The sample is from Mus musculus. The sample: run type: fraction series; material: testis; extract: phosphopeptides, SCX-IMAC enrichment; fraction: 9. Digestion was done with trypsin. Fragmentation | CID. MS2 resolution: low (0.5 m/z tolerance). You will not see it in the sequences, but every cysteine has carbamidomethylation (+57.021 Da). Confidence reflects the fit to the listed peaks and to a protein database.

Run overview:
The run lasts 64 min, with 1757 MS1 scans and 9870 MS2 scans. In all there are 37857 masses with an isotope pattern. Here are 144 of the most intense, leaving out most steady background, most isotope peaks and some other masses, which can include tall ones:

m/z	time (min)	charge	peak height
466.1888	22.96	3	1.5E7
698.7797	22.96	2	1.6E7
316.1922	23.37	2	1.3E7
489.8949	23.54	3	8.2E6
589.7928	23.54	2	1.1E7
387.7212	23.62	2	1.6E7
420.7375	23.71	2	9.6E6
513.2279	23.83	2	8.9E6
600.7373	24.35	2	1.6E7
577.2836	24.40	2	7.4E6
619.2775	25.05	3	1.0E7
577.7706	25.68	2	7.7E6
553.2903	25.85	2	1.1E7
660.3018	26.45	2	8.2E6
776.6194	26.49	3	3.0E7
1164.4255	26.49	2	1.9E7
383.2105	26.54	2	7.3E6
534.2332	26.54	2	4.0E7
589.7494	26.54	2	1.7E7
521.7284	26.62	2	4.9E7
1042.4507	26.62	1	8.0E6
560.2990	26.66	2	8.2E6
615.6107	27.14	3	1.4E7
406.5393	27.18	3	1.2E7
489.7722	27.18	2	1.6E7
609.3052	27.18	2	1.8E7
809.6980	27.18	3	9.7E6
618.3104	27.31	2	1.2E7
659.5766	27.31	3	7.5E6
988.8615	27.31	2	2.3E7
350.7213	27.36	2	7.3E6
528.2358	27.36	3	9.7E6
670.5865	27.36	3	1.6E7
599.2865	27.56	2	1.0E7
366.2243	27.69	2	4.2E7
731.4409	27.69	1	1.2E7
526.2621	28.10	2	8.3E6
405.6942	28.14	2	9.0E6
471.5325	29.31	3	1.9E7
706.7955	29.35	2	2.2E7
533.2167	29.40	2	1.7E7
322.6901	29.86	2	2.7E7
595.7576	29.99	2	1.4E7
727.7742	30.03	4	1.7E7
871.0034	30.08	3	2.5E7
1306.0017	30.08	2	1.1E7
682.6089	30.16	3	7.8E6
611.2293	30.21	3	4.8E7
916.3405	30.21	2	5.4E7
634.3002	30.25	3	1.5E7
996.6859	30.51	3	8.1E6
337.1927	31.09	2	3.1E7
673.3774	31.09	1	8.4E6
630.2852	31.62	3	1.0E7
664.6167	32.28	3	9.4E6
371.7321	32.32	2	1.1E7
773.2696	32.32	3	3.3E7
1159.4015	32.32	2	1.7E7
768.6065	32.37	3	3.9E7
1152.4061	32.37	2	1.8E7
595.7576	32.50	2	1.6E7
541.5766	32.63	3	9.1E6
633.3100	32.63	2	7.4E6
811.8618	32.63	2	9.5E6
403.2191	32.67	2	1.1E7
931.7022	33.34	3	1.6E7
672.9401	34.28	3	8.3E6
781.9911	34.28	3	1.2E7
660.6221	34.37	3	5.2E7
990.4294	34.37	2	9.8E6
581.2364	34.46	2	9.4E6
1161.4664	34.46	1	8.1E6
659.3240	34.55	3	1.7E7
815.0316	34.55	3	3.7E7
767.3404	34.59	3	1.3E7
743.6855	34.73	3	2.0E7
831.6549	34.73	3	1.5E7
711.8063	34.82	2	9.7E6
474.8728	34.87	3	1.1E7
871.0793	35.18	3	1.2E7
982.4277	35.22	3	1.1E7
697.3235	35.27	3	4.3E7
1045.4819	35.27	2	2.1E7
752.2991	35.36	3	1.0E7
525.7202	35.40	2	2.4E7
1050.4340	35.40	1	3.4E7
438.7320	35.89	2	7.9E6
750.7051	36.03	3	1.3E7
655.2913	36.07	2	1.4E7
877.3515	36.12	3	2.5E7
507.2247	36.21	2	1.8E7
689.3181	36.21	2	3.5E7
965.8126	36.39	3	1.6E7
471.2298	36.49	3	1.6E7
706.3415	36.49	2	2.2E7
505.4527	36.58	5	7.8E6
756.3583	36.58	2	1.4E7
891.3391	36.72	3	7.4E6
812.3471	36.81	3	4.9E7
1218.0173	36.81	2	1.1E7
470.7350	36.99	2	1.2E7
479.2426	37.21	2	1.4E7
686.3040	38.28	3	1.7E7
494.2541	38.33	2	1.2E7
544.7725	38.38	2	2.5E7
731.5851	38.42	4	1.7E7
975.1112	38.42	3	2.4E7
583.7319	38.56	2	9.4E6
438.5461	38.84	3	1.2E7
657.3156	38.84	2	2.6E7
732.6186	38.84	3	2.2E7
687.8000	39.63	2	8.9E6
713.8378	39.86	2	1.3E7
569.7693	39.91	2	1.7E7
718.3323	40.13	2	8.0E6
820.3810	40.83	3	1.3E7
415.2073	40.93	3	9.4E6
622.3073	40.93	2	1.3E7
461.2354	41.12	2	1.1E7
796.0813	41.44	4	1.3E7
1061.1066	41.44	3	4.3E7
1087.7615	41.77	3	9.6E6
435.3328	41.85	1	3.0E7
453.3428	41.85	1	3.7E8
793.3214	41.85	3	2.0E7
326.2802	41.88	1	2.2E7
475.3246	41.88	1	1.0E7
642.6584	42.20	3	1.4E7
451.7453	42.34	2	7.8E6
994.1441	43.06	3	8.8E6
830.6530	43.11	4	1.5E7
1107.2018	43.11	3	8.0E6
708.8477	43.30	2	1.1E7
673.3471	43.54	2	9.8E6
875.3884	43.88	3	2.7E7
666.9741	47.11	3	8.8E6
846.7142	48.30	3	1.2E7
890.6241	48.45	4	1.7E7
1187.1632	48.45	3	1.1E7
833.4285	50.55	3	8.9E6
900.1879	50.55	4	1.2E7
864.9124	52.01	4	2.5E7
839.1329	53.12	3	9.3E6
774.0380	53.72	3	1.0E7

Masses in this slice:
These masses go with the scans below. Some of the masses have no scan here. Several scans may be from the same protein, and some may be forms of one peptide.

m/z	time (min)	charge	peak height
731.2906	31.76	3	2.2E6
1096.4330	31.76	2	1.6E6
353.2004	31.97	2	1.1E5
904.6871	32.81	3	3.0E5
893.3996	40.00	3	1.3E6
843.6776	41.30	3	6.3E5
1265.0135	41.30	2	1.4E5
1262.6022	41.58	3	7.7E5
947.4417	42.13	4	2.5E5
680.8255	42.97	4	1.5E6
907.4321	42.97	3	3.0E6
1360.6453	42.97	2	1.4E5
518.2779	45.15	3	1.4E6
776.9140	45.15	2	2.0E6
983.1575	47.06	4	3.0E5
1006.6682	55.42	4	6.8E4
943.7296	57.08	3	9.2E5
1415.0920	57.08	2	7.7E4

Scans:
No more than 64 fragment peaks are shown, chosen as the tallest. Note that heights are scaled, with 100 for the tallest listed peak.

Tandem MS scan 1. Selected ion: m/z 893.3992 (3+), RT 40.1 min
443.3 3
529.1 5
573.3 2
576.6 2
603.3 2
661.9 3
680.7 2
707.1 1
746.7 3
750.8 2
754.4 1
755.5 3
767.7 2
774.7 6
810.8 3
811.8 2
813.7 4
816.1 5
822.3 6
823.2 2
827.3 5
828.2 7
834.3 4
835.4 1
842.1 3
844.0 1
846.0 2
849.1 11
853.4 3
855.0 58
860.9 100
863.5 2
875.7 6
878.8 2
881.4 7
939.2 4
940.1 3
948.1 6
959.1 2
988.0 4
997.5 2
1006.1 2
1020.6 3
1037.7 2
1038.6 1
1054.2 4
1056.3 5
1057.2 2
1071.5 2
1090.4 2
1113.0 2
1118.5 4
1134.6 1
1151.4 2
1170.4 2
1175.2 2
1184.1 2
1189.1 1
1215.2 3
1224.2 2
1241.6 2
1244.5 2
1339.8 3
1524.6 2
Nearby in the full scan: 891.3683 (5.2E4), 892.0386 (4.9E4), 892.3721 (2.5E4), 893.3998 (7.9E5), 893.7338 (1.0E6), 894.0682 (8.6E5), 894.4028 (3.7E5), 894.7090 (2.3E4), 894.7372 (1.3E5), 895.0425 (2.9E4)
Shortlist:
- ITVEKDPDSALGIS[Phospho]DGETS[Phospho]PSSKGK (tentative)
- ITVEKDPDSALGISDGET[Phospho]S[Phospho]PSSKGK (doubtful)
- ITVEKDPDSALGISDGETS[Phospho]PSS[Phospho]KGK (doubtful)
- ITVEKDPDSALGISDGETS[Phospho]PS[Phospho]SKGK (doubtful)
Protein: Cordon-bleu protein-like 1 (Cobll1, Q3UMF0), if the peptide is right
Identified fragments under the best match: 860.9 precursor-98^3, 881.4 b8-17, 948.1 y19-98^2, 1056.3 b10, 988.0 y19-18^2, 1118.5 y21^2, 842.1 y17-98^2, 853.4 y8-18, 443.3 b4, 1339.8 b13, 1241.6 y12-98, 1057.2 b10+i

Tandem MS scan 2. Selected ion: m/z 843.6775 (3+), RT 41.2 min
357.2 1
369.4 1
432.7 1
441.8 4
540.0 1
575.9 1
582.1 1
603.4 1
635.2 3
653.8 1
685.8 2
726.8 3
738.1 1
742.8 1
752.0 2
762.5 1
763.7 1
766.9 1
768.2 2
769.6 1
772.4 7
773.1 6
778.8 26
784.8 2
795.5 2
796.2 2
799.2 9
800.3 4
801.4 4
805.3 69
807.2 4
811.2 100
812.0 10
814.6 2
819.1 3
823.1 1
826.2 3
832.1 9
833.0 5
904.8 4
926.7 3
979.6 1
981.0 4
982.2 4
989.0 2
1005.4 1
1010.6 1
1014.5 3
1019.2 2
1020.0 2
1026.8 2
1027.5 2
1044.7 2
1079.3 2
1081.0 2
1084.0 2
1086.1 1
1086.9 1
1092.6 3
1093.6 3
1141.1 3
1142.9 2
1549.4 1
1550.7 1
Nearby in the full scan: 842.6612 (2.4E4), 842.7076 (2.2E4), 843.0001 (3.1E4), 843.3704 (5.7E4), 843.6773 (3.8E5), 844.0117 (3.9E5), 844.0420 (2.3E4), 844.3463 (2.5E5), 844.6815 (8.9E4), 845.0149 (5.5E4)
Shortlist:
- [Gln->pyro-Glu]-QTRS[Phospho]SGSETEQVVDFS[Phospho]DRETK (doubtful)
- [Gln->pyro-Glu]-QTRSS[Phospho]GSETEQVVDFS[Phospho]DRETK (doubtful)
- [Gln->pyro-Glu]-QTRS[Phospho]SGSET[Phospho]EQVVDFSDRETK (doubtful)
- [Gln->pyro-Glu]-QTRSSGS[Phospho]ETEQVVDFS[Phospho]DRETK (doubtful)
Protein: Histone acetyltransferase KAT7 (Kat7, Q5SVQ0), if the peptide is right
Identified fragments under the best match: 811.2 precursor-98^3, 773.1 y19^3, 904.8 y16-98^2, 1092.6 b19-98^2, 726.8 b13^2

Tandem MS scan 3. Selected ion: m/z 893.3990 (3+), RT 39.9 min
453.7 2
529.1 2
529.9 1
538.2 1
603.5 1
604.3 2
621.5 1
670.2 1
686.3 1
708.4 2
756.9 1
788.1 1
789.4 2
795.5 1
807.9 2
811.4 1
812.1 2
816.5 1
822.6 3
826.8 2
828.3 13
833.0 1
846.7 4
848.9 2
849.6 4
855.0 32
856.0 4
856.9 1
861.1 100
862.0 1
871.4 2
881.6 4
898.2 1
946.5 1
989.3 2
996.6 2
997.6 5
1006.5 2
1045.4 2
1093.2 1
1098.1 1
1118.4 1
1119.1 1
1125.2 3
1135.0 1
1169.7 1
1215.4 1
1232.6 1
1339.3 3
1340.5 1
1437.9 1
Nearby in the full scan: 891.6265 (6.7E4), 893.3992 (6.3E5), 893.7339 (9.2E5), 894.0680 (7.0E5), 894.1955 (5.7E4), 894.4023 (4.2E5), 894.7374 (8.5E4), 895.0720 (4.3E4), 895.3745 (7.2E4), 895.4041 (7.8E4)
Shortlist:
- ITVEKDPDSALGIS[Phospho]DGETS[Phospho]PSSKGK (leaning)
- ITVEKDPDSALGIS[Phospho]DGET[Phospho]SPSSKGK (doubtful)
- ITVEKDPDSALGIS[Phospho]DGETSPSS[Phospho]KGK (doubtful)
Protein: Cordon-bleu protein-like 1 (Cobll1, Q3UMF0)
Identified fragments under the best match: 861.1 precursor-98^3, 855.0 b17-98^2, 1339.3 y12, 1125.2 b22-98^2, 871.4 y8, 996.6 y19^2, 1340.5 y12+i

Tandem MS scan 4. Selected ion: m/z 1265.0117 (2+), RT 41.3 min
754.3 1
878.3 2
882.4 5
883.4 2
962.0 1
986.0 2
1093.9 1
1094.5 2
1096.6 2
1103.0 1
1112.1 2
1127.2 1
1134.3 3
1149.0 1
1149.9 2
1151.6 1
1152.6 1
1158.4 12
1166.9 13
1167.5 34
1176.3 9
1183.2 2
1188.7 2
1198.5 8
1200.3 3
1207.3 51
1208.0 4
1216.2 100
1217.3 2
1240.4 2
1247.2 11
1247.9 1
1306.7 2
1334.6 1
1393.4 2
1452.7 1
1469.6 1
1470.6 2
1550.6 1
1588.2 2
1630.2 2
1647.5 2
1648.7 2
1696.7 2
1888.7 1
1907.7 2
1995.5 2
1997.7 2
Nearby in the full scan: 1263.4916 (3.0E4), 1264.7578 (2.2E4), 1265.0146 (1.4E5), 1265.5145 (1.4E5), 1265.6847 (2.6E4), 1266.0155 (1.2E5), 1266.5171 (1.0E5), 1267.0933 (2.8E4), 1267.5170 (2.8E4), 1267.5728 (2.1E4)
Shortlist:
- [Gln->pyro-Glu]-QTRSS[Phospho]GS[Phospho]ETEQVVDFSDRETK (doubtful)
- [Gln->pyro-Glu]-QTRS[Phospho]SGS[Phospho]ETEQVVDFSDRETK (doubtful)
- [Gln->pyro-Glu]-QTRS[Phospho]S[Phospho]GSETEQVVDFSDRETK (doubtful)
- [Gln->pyro-Glu]-QT[Phospho]RSSGS[Phospho]ETEQVVDFSDRETK (doubtful)
Protein: Histone acetyltransferase KAT7 (Kat7, Q5SVQ0), if the peptide is right
Identified fragments under the best match: 1216.2 precursor-98^2, 882.4 y7, 1200.3 y20-18^2, 883.4 y7+i, 1096.6 y9, 878.3 b8-98, 1696.7 b15-98

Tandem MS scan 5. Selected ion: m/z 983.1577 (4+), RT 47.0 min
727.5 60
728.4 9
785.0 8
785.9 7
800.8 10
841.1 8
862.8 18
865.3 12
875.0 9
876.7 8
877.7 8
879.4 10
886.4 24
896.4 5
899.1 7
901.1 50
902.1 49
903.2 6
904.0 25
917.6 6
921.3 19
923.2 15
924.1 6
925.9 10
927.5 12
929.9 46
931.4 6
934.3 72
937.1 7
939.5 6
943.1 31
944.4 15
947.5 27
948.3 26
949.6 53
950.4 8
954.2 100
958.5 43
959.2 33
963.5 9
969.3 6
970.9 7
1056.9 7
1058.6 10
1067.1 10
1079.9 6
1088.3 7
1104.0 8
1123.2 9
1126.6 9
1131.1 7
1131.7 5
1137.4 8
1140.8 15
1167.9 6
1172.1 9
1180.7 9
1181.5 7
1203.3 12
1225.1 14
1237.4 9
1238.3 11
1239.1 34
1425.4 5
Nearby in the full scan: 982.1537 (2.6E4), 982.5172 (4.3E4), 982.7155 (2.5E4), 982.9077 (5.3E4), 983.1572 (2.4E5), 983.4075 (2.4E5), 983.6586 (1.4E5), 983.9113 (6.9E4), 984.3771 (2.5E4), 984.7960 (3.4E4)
Shortlist:
- ANTS[Phospho]S[Phospho]DLEKDDDAYKTEDSDDIHFEPVVQMPEK at M+1 (doubtful)
- ANTSS[Phospho]DLEKDDDAYKTEDS[Phospho]DDIHFEPVVQMPEK at M+1 (doubtful)
- ANT[Phospho]SS[Phospho]DLEKDDDAYKTEDSDDIHFEPVVQMPEK at M+1 (doubtful)
- ANTS[Phospho]SDLEKDDDAYKTEDS[Phospho]DDIHFEPVVQMPEK at M+1 (doubtful)
Protein: E3 SUMO-protein ligase RanBP2 (Ranbp2, Q9ERU9), if the peptide is right
Identified fragments under the best match: 727.5 y12^2, 958.5 precursor-98^4, 927.5 y8, 865.3 y22^3, 1058.6 y18^2, 1172.1 b20-18^2, 785.0 y13^2, 1088.3 b9-18, 1079.9 b18^2

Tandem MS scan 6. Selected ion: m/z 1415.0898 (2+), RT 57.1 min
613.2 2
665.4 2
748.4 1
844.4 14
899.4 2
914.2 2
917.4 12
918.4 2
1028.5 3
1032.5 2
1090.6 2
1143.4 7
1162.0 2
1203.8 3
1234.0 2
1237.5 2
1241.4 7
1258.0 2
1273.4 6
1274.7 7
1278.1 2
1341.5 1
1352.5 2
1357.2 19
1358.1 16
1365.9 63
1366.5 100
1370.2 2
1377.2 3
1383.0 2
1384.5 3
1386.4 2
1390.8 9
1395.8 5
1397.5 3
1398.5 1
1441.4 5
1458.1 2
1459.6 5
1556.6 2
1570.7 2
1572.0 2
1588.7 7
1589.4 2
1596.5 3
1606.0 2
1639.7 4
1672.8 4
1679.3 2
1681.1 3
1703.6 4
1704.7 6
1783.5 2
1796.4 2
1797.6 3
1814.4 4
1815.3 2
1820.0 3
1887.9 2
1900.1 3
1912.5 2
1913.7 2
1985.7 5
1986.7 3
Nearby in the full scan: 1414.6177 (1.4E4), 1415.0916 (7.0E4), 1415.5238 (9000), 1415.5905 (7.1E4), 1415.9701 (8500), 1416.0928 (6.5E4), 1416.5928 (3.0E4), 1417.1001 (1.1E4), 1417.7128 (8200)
Shortlist:
- KEEENVDS[Phospho]DDEGELQDLLSQDWR (fairly confident)
Protein: Zinc finger protein 830 (Znf830, Q8R1N0)
Identified fragments: 1366.5 precursor-98^2, 844.4 b7, 917.4 y7, 1143.4 b10-98, 1241.4 b10, 1588.7 y13, 1459.6 y12, 1985.7 y16, 1703.6 y14, 1797.6 b15, 1986.7 y16+i, 1028.5 b9-98, 1032.5 y8, 1570.7 y13-18, 899.4 y7-18, 1237.5 y21-98^2, 1887.9 y16-98, 918.4 y7+i

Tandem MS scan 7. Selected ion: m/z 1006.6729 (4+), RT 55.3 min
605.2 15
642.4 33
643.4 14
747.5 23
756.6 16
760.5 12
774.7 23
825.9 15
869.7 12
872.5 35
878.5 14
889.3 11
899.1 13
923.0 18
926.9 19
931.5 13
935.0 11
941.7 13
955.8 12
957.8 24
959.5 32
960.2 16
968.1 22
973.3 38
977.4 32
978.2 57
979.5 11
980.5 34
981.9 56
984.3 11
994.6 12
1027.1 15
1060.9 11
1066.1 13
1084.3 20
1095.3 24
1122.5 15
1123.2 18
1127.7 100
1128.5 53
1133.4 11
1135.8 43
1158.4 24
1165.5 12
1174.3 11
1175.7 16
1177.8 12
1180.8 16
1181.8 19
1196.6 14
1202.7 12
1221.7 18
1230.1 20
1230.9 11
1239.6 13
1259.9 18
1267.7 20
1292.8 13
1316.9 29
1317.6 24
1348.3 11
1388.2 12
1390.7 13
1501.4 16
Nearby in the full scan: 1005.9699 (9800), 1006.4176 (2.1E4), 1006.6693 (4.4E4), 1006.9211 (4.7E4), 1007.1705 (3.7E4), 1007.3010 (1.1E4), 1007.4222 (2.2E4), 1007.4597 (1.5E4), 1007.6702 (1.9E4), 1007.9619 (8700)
Shortlist:
- ADTLKLPPT[Phospho]FFCGVCS[Phospho]DTDEDNGNGEDFQSELRK at M+1 (tentative)
- ADTLKLPPTFFCGVCS[Phospho]DT[Phospho]DEDNGNGEDFQSELRK at M+1 (doubtful)
- ADT[Phospho]LKLPPT[Phospho]FFCGVCSDTDEDNGNGEDFQSELRK at M+1 (doubtful)
- ADT[Phospho]LKLPPTFFCGVCS[Phospho]DTDEDNGNGEDFQSELRK at M+1 (doubtful)
Protein: E3 SUMO-protein ligase RanBP2 (Ranbp2, Q9ERU9), if the peptide is right
Identified fragments under the best match: 1127.7 y28^3, 981.9 precursor-98^4, 642.4 b6, 977.4 y17^2, 747.5 y13^2, 1501.4 b26^2, 643.4 b6+i, 760.5 y6

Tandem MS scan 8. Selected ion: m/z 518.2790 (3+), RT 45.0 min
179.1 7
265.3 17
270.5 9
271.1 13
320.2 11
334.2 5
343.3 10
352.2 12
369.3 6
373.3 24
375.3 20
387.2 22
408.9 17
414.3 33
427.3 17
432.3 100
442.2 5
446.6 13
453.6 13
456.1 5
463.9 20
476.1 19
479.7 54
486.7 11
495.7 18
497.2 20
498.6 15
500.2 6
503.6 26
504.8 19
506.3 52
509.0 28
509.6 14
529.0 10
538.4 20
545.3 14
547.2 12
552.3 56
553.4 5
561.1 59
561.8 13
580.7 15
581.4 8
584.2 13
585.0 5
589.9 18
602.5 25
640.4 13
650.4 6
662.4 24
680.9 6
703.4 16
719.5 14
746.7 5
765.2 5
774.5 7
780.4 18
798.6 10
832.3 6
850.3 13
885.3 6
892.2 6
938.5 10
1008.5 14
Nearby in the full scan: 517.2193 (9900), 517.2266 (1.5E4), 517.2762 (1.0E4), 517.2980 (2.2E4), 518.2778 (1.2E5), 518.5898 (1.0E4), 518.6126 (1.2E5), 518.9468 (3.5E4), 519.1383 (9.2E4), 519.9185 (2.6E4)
Shortlist:
- RLS[Phospho]NVSLTGLGTVR (fairly confident)
- RLSNVS[Phospho]LTGLGTVR (doubtful)
Protein: Serine/threonine-protein kinase D1 (Prkd1, Q62101)
Identified fragments under the best match: 432.3 y4, 561.1 b10^2, 552.3 b5-98 or b10-18^2, 414.3 y4-18, 602.5 y6, 375.3 y3, 589.9 b11^2, 427.3 b8-98^2, 408.9 y8^2, 703.4 y7, 545.3 y5, 1008.5 b9, 850.3 b7, 640.4 b12^2, 352.2 y7^2, 320.2 b6-98^2, 680.9 b13-18^2, 650.4 b5, 369.3 b6^2, 456.1 b9-98^2

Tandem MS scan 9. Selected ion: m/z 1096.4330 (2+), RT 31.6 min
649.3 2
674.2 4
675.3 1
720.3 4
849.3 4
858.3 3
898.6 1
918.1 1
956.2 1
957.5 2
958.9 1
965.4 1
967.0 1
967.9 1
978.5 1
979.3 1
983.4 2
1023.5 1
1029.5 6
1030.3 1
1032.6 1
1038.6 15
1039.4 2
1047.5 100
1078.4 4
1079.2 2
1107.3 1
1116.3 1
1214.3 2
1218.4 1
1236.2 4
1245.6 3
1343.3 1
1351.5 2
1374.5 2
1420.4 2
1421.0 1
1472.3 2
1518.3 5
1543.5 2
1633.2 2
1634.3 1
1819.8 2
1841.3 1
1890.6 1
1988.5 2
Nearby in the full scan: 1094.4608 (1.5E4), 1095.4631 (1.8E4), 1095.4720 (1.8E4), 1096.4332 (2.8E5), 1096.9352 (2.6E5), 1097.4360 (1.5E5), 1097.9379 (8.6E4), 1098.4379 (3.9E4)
Shortlist:
- KMLGEDS[Phospho]DEEEEANTTEGK (confident)
Protein: Solute carrier family 4 (anion exchanger), member 1, adaptor protein (Slc4a1ap, E9PX68)
Identified fragments: 1047.5 precursor-98^2, 1518.3 y13, 674.2 b6, 849.3 y8, 720.3 y7, 1236.2 y11, 858.3 b8-98, 1245.6 b11-98, 1214.3 b10, 1633.2 y14, 1543.5 b13, 1351.5 y12, 1420.4 y13-98, 1374.5 b12-98, 1634.3 y14+i, 1343.3 b11, 1116.3 b10-98, 675.3 b6+i, 1890.6 b17-98

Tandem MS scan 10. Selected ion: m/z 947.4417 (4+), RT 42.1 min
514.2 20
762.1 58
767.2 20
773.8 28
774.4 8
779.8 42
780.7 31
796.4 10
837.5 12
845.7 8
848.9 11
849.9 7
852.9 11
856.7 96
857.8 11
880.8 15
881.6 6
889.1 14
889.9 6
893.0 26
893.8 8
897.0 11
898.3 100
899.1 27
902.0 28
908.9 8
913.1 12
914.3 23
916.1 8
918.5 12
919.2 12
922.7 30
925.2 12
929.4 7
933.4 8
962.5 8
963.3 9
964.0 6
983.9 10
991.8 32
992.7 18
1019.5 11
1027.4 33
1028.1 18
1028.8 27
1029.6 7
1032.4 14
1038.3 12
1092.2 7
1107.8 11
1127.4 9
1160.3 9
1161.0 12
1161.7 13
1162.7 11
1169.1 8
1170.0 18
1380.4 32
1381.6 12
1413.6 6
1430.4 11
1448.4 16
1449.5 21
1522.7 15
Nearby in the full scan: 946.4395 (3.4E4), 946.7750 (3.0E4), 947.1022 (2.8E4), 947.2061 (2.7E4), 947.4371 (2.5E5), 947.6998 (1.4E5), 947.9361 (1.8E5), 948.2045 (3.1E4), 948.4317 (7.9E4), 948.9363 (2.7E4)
Shortlist:
- N[Deamidated]SPS[Phospho]PKPMGTAQGDPGEAGTLPAPEAAGIRDTGSTQLK at M+1 (doubtful)
- NSPS[Phospho]PKPMGTAQGDPGEAGTLPAPEAAGIRDTGSTQLK at M+2 (doubtful)
- NS[Phospho]PSPKPMGTAQGDPGEAGTLPAPEAAGIRDTGSTQLK at M+2 (doubtful)
- NSPS[Phospho]PKPMGTAQGDPGEAGTLPAPEAAGIRDTGSTQ[Deamidated]LK at M+1 (doubtful)
Protein: Actin-like protein 7B (Actl7b, Q9QY83), if the peptide is right
Identified fragments under the best match: 856.7 y17^2, 779.8 y24^3, 1027.4 y21^2, 991.8 y20^2, 1449.5 b14, 1032.4 y32^3, 1161.7 b24-18^2, 913.1 y18^2, 1038.3 b21^2 or b33-98^3, 1169.1 y24^2, 1092.2 y22^2, 964.0 y19^2

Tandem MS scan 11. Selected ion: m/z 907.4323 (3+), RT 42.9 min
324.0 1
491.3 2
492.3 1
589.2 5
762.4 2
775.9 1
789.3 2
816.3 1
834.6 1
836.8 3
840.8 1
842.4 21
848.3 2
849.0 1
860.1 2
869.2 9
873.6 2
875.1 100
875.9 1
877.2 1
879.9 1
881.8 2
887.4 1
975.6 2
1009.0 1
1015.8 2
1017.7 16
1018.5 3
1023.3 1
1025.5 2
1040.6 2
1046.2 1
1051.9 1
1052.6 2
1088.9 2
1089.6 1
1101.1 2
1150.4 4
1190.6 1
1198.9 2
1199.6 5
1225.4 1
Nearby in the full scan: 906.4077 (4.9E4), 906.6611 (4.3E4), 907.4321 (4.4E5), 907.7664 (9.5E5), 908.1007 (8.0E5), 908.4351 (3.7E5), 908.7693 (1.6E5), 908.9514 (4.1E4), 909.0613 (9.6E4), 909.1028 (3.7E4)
Shortlist:
- RS[Phospho]PVS[Phospho]PQLQQQHQAAAAAFLQQR (confident)
Protein: Cytoplasmic polyadenylation element-binding protein 2 (Cpeb2, Q812E0)
Identified fragments: 875.1 precursor-98^3, 1017.7 y18^2, 589.2 b5-98, 1150.4 y21-98^2, 848.3 y15^2, 762.4 y6, 873.6 b14^2

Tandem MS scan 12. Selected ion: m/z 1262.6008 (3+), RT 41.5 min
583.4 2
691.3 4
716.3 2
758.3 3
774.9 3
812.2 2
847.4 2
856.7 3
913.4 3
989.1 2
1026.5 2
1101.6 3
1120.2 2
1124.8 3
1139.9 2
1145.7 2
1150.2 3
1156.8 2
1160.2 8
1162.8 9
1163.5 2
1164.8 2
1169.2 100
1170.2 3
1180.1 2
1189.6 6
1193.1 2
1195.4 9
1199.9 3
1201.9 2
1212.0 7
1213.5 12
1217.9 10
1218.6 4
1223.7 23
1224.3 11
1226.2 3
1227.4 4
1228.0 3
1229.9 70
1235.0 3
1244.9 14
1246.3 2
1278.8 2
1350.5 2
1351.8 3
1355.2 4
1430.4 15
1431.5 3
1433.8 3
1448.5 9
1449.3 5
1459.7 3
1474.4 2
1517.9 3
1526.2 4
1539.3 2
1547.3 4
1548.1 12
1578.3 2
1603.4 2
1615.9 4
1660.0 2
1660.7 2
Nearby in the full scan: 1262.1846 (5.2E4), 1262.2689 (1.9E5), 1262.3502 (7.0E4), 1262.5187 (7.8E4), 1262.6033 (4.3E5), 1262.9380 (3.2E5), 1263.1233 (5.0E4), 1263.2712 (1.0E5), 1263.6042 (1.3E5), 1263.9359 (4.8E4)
Shortlist:
- NS[Phospho]PSPKPMGTAQGDPGEAGTLPAPEAAGIRDTGSTQLK at M+1 (tentative)
- NSPS[Phospho]PKPMGTAQGDPGEAGTLPAPEAAGIRDTGSTQLK at M+1 (tentative)
Protein: Actin-like protein 7B (Actl7b, Q9QY83), if the peptide is right
Identified fragments under the best match: 1169.2 y24^2, 1229.9 precursor-98^3, 1430.4 b14-18, 1548.1 y32^2, 1213.5 b37^3, 1224.3 y37^3, 1217.9 y25-18^2, 1448.5 b14, 1162.8 y36-18^3, 1526.2 b31^2, 691.3 b6, 1433.8 y30^2

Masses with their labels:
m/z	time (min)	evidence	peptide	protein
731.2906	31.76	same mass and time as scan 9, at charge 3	KMLGEDS[Phospho]DEEEEANTTEGK	Slc4a1ap
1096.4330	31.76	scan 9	KMLGEDS[Phospho]DEEEEANTTEGK	Slc4a1ap
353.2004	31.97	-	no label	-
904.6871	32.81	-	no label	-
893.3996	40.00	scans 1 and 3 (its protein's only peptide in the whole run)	ITVEKDPDSALGIS[Phospho]DGETS[Phospho]PSSKGK (site uncertain)	Cobll1 (rests on one peptide)
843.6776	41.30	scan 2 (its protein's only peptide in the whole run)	[Gln->pyro-Glu]-QTRS[Phospho]SGSETEQVVDFS[Phospho]DRETK (only a guess)	Kat7, if the peptide is right (rests on one peptide)
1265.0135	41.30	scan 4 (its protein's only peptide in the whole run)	[Gln->pyro-Glu]-QTRSS[Phospho]GS[Phospho]ETEQVVDFSDRETK (only a guess)	Kat7, if the peptide is right (rests on one peptide)
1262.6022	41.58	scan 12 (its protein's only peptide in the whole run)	NS[Phospho]PSPKPMGTAQGDPGEAGTLPAPEAAGIRDTGSTQLK at M+1 (only a guess)	Actl7b, if the peptide is right (rests on one peptide)
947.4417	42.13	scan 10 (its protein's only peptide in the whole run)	N[Deamidated]SPS[Phospho]PKPMGTAQGDPGEAGTLPAPEAAGIRDTGSTQLK at M+1 (only a guess)	Actl7b, if the peptide is right (rests on one peptide)
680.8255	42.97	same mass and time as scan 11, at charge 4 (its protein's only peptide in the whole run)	RS[Phospho]PVS[Phospho]PQLQQQHQAAAAAFLQQR	Cpeb2 (rests on one peptide)
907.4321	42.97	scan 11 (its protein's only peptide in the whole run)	RS[Phospho]PVS[Phospho]PQLQQQHQAAAAAFLQQR	Cpeb2 (rests on one peptide)
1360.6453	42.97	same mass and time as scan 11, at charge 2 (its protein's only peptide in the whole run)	RS[Phospho]PVS[Phospho]PQLQQQHQAAAAAFLQQR	Cpeb2 (rests on one peptide)
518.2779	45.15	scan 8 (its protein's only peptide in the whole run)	RLS[Phospho]NVSLTGLGTVR (site uncertain)	Prkd1 (rests on one peptide)
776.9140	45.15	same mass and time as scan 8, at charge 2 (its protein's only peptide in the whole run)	RLS[Phospho]NVSLTGLGTVR (site uncertain)	Prkd1 (rests on one peptide)
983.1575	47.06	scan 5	ANTS[Phospho]S[Phospho]DLEKDDDAYKTEDSDDIHFEPVVQMPEK at M+1 (only a guess)	Ranbp2, if the peptide is right
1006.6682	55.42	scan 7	ADTLKLPPT[Phospho]FFCGVCS[Phospho]DTDEDNGNGEDFQSELRK at M+1 (only a guess)	Ranbp2, if the peptide is right
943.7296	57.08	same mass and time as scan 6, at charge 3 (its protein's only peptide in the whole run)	KEEENVDS[Phospho]DDEGELQDLLSQDWR	Znf830 (rests on one peptide)
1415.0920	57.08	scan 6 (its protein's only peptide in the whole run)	KEEENVDS[Phospho]DDEGELQDLLSQDWR	Znf830 (rests on one peptide)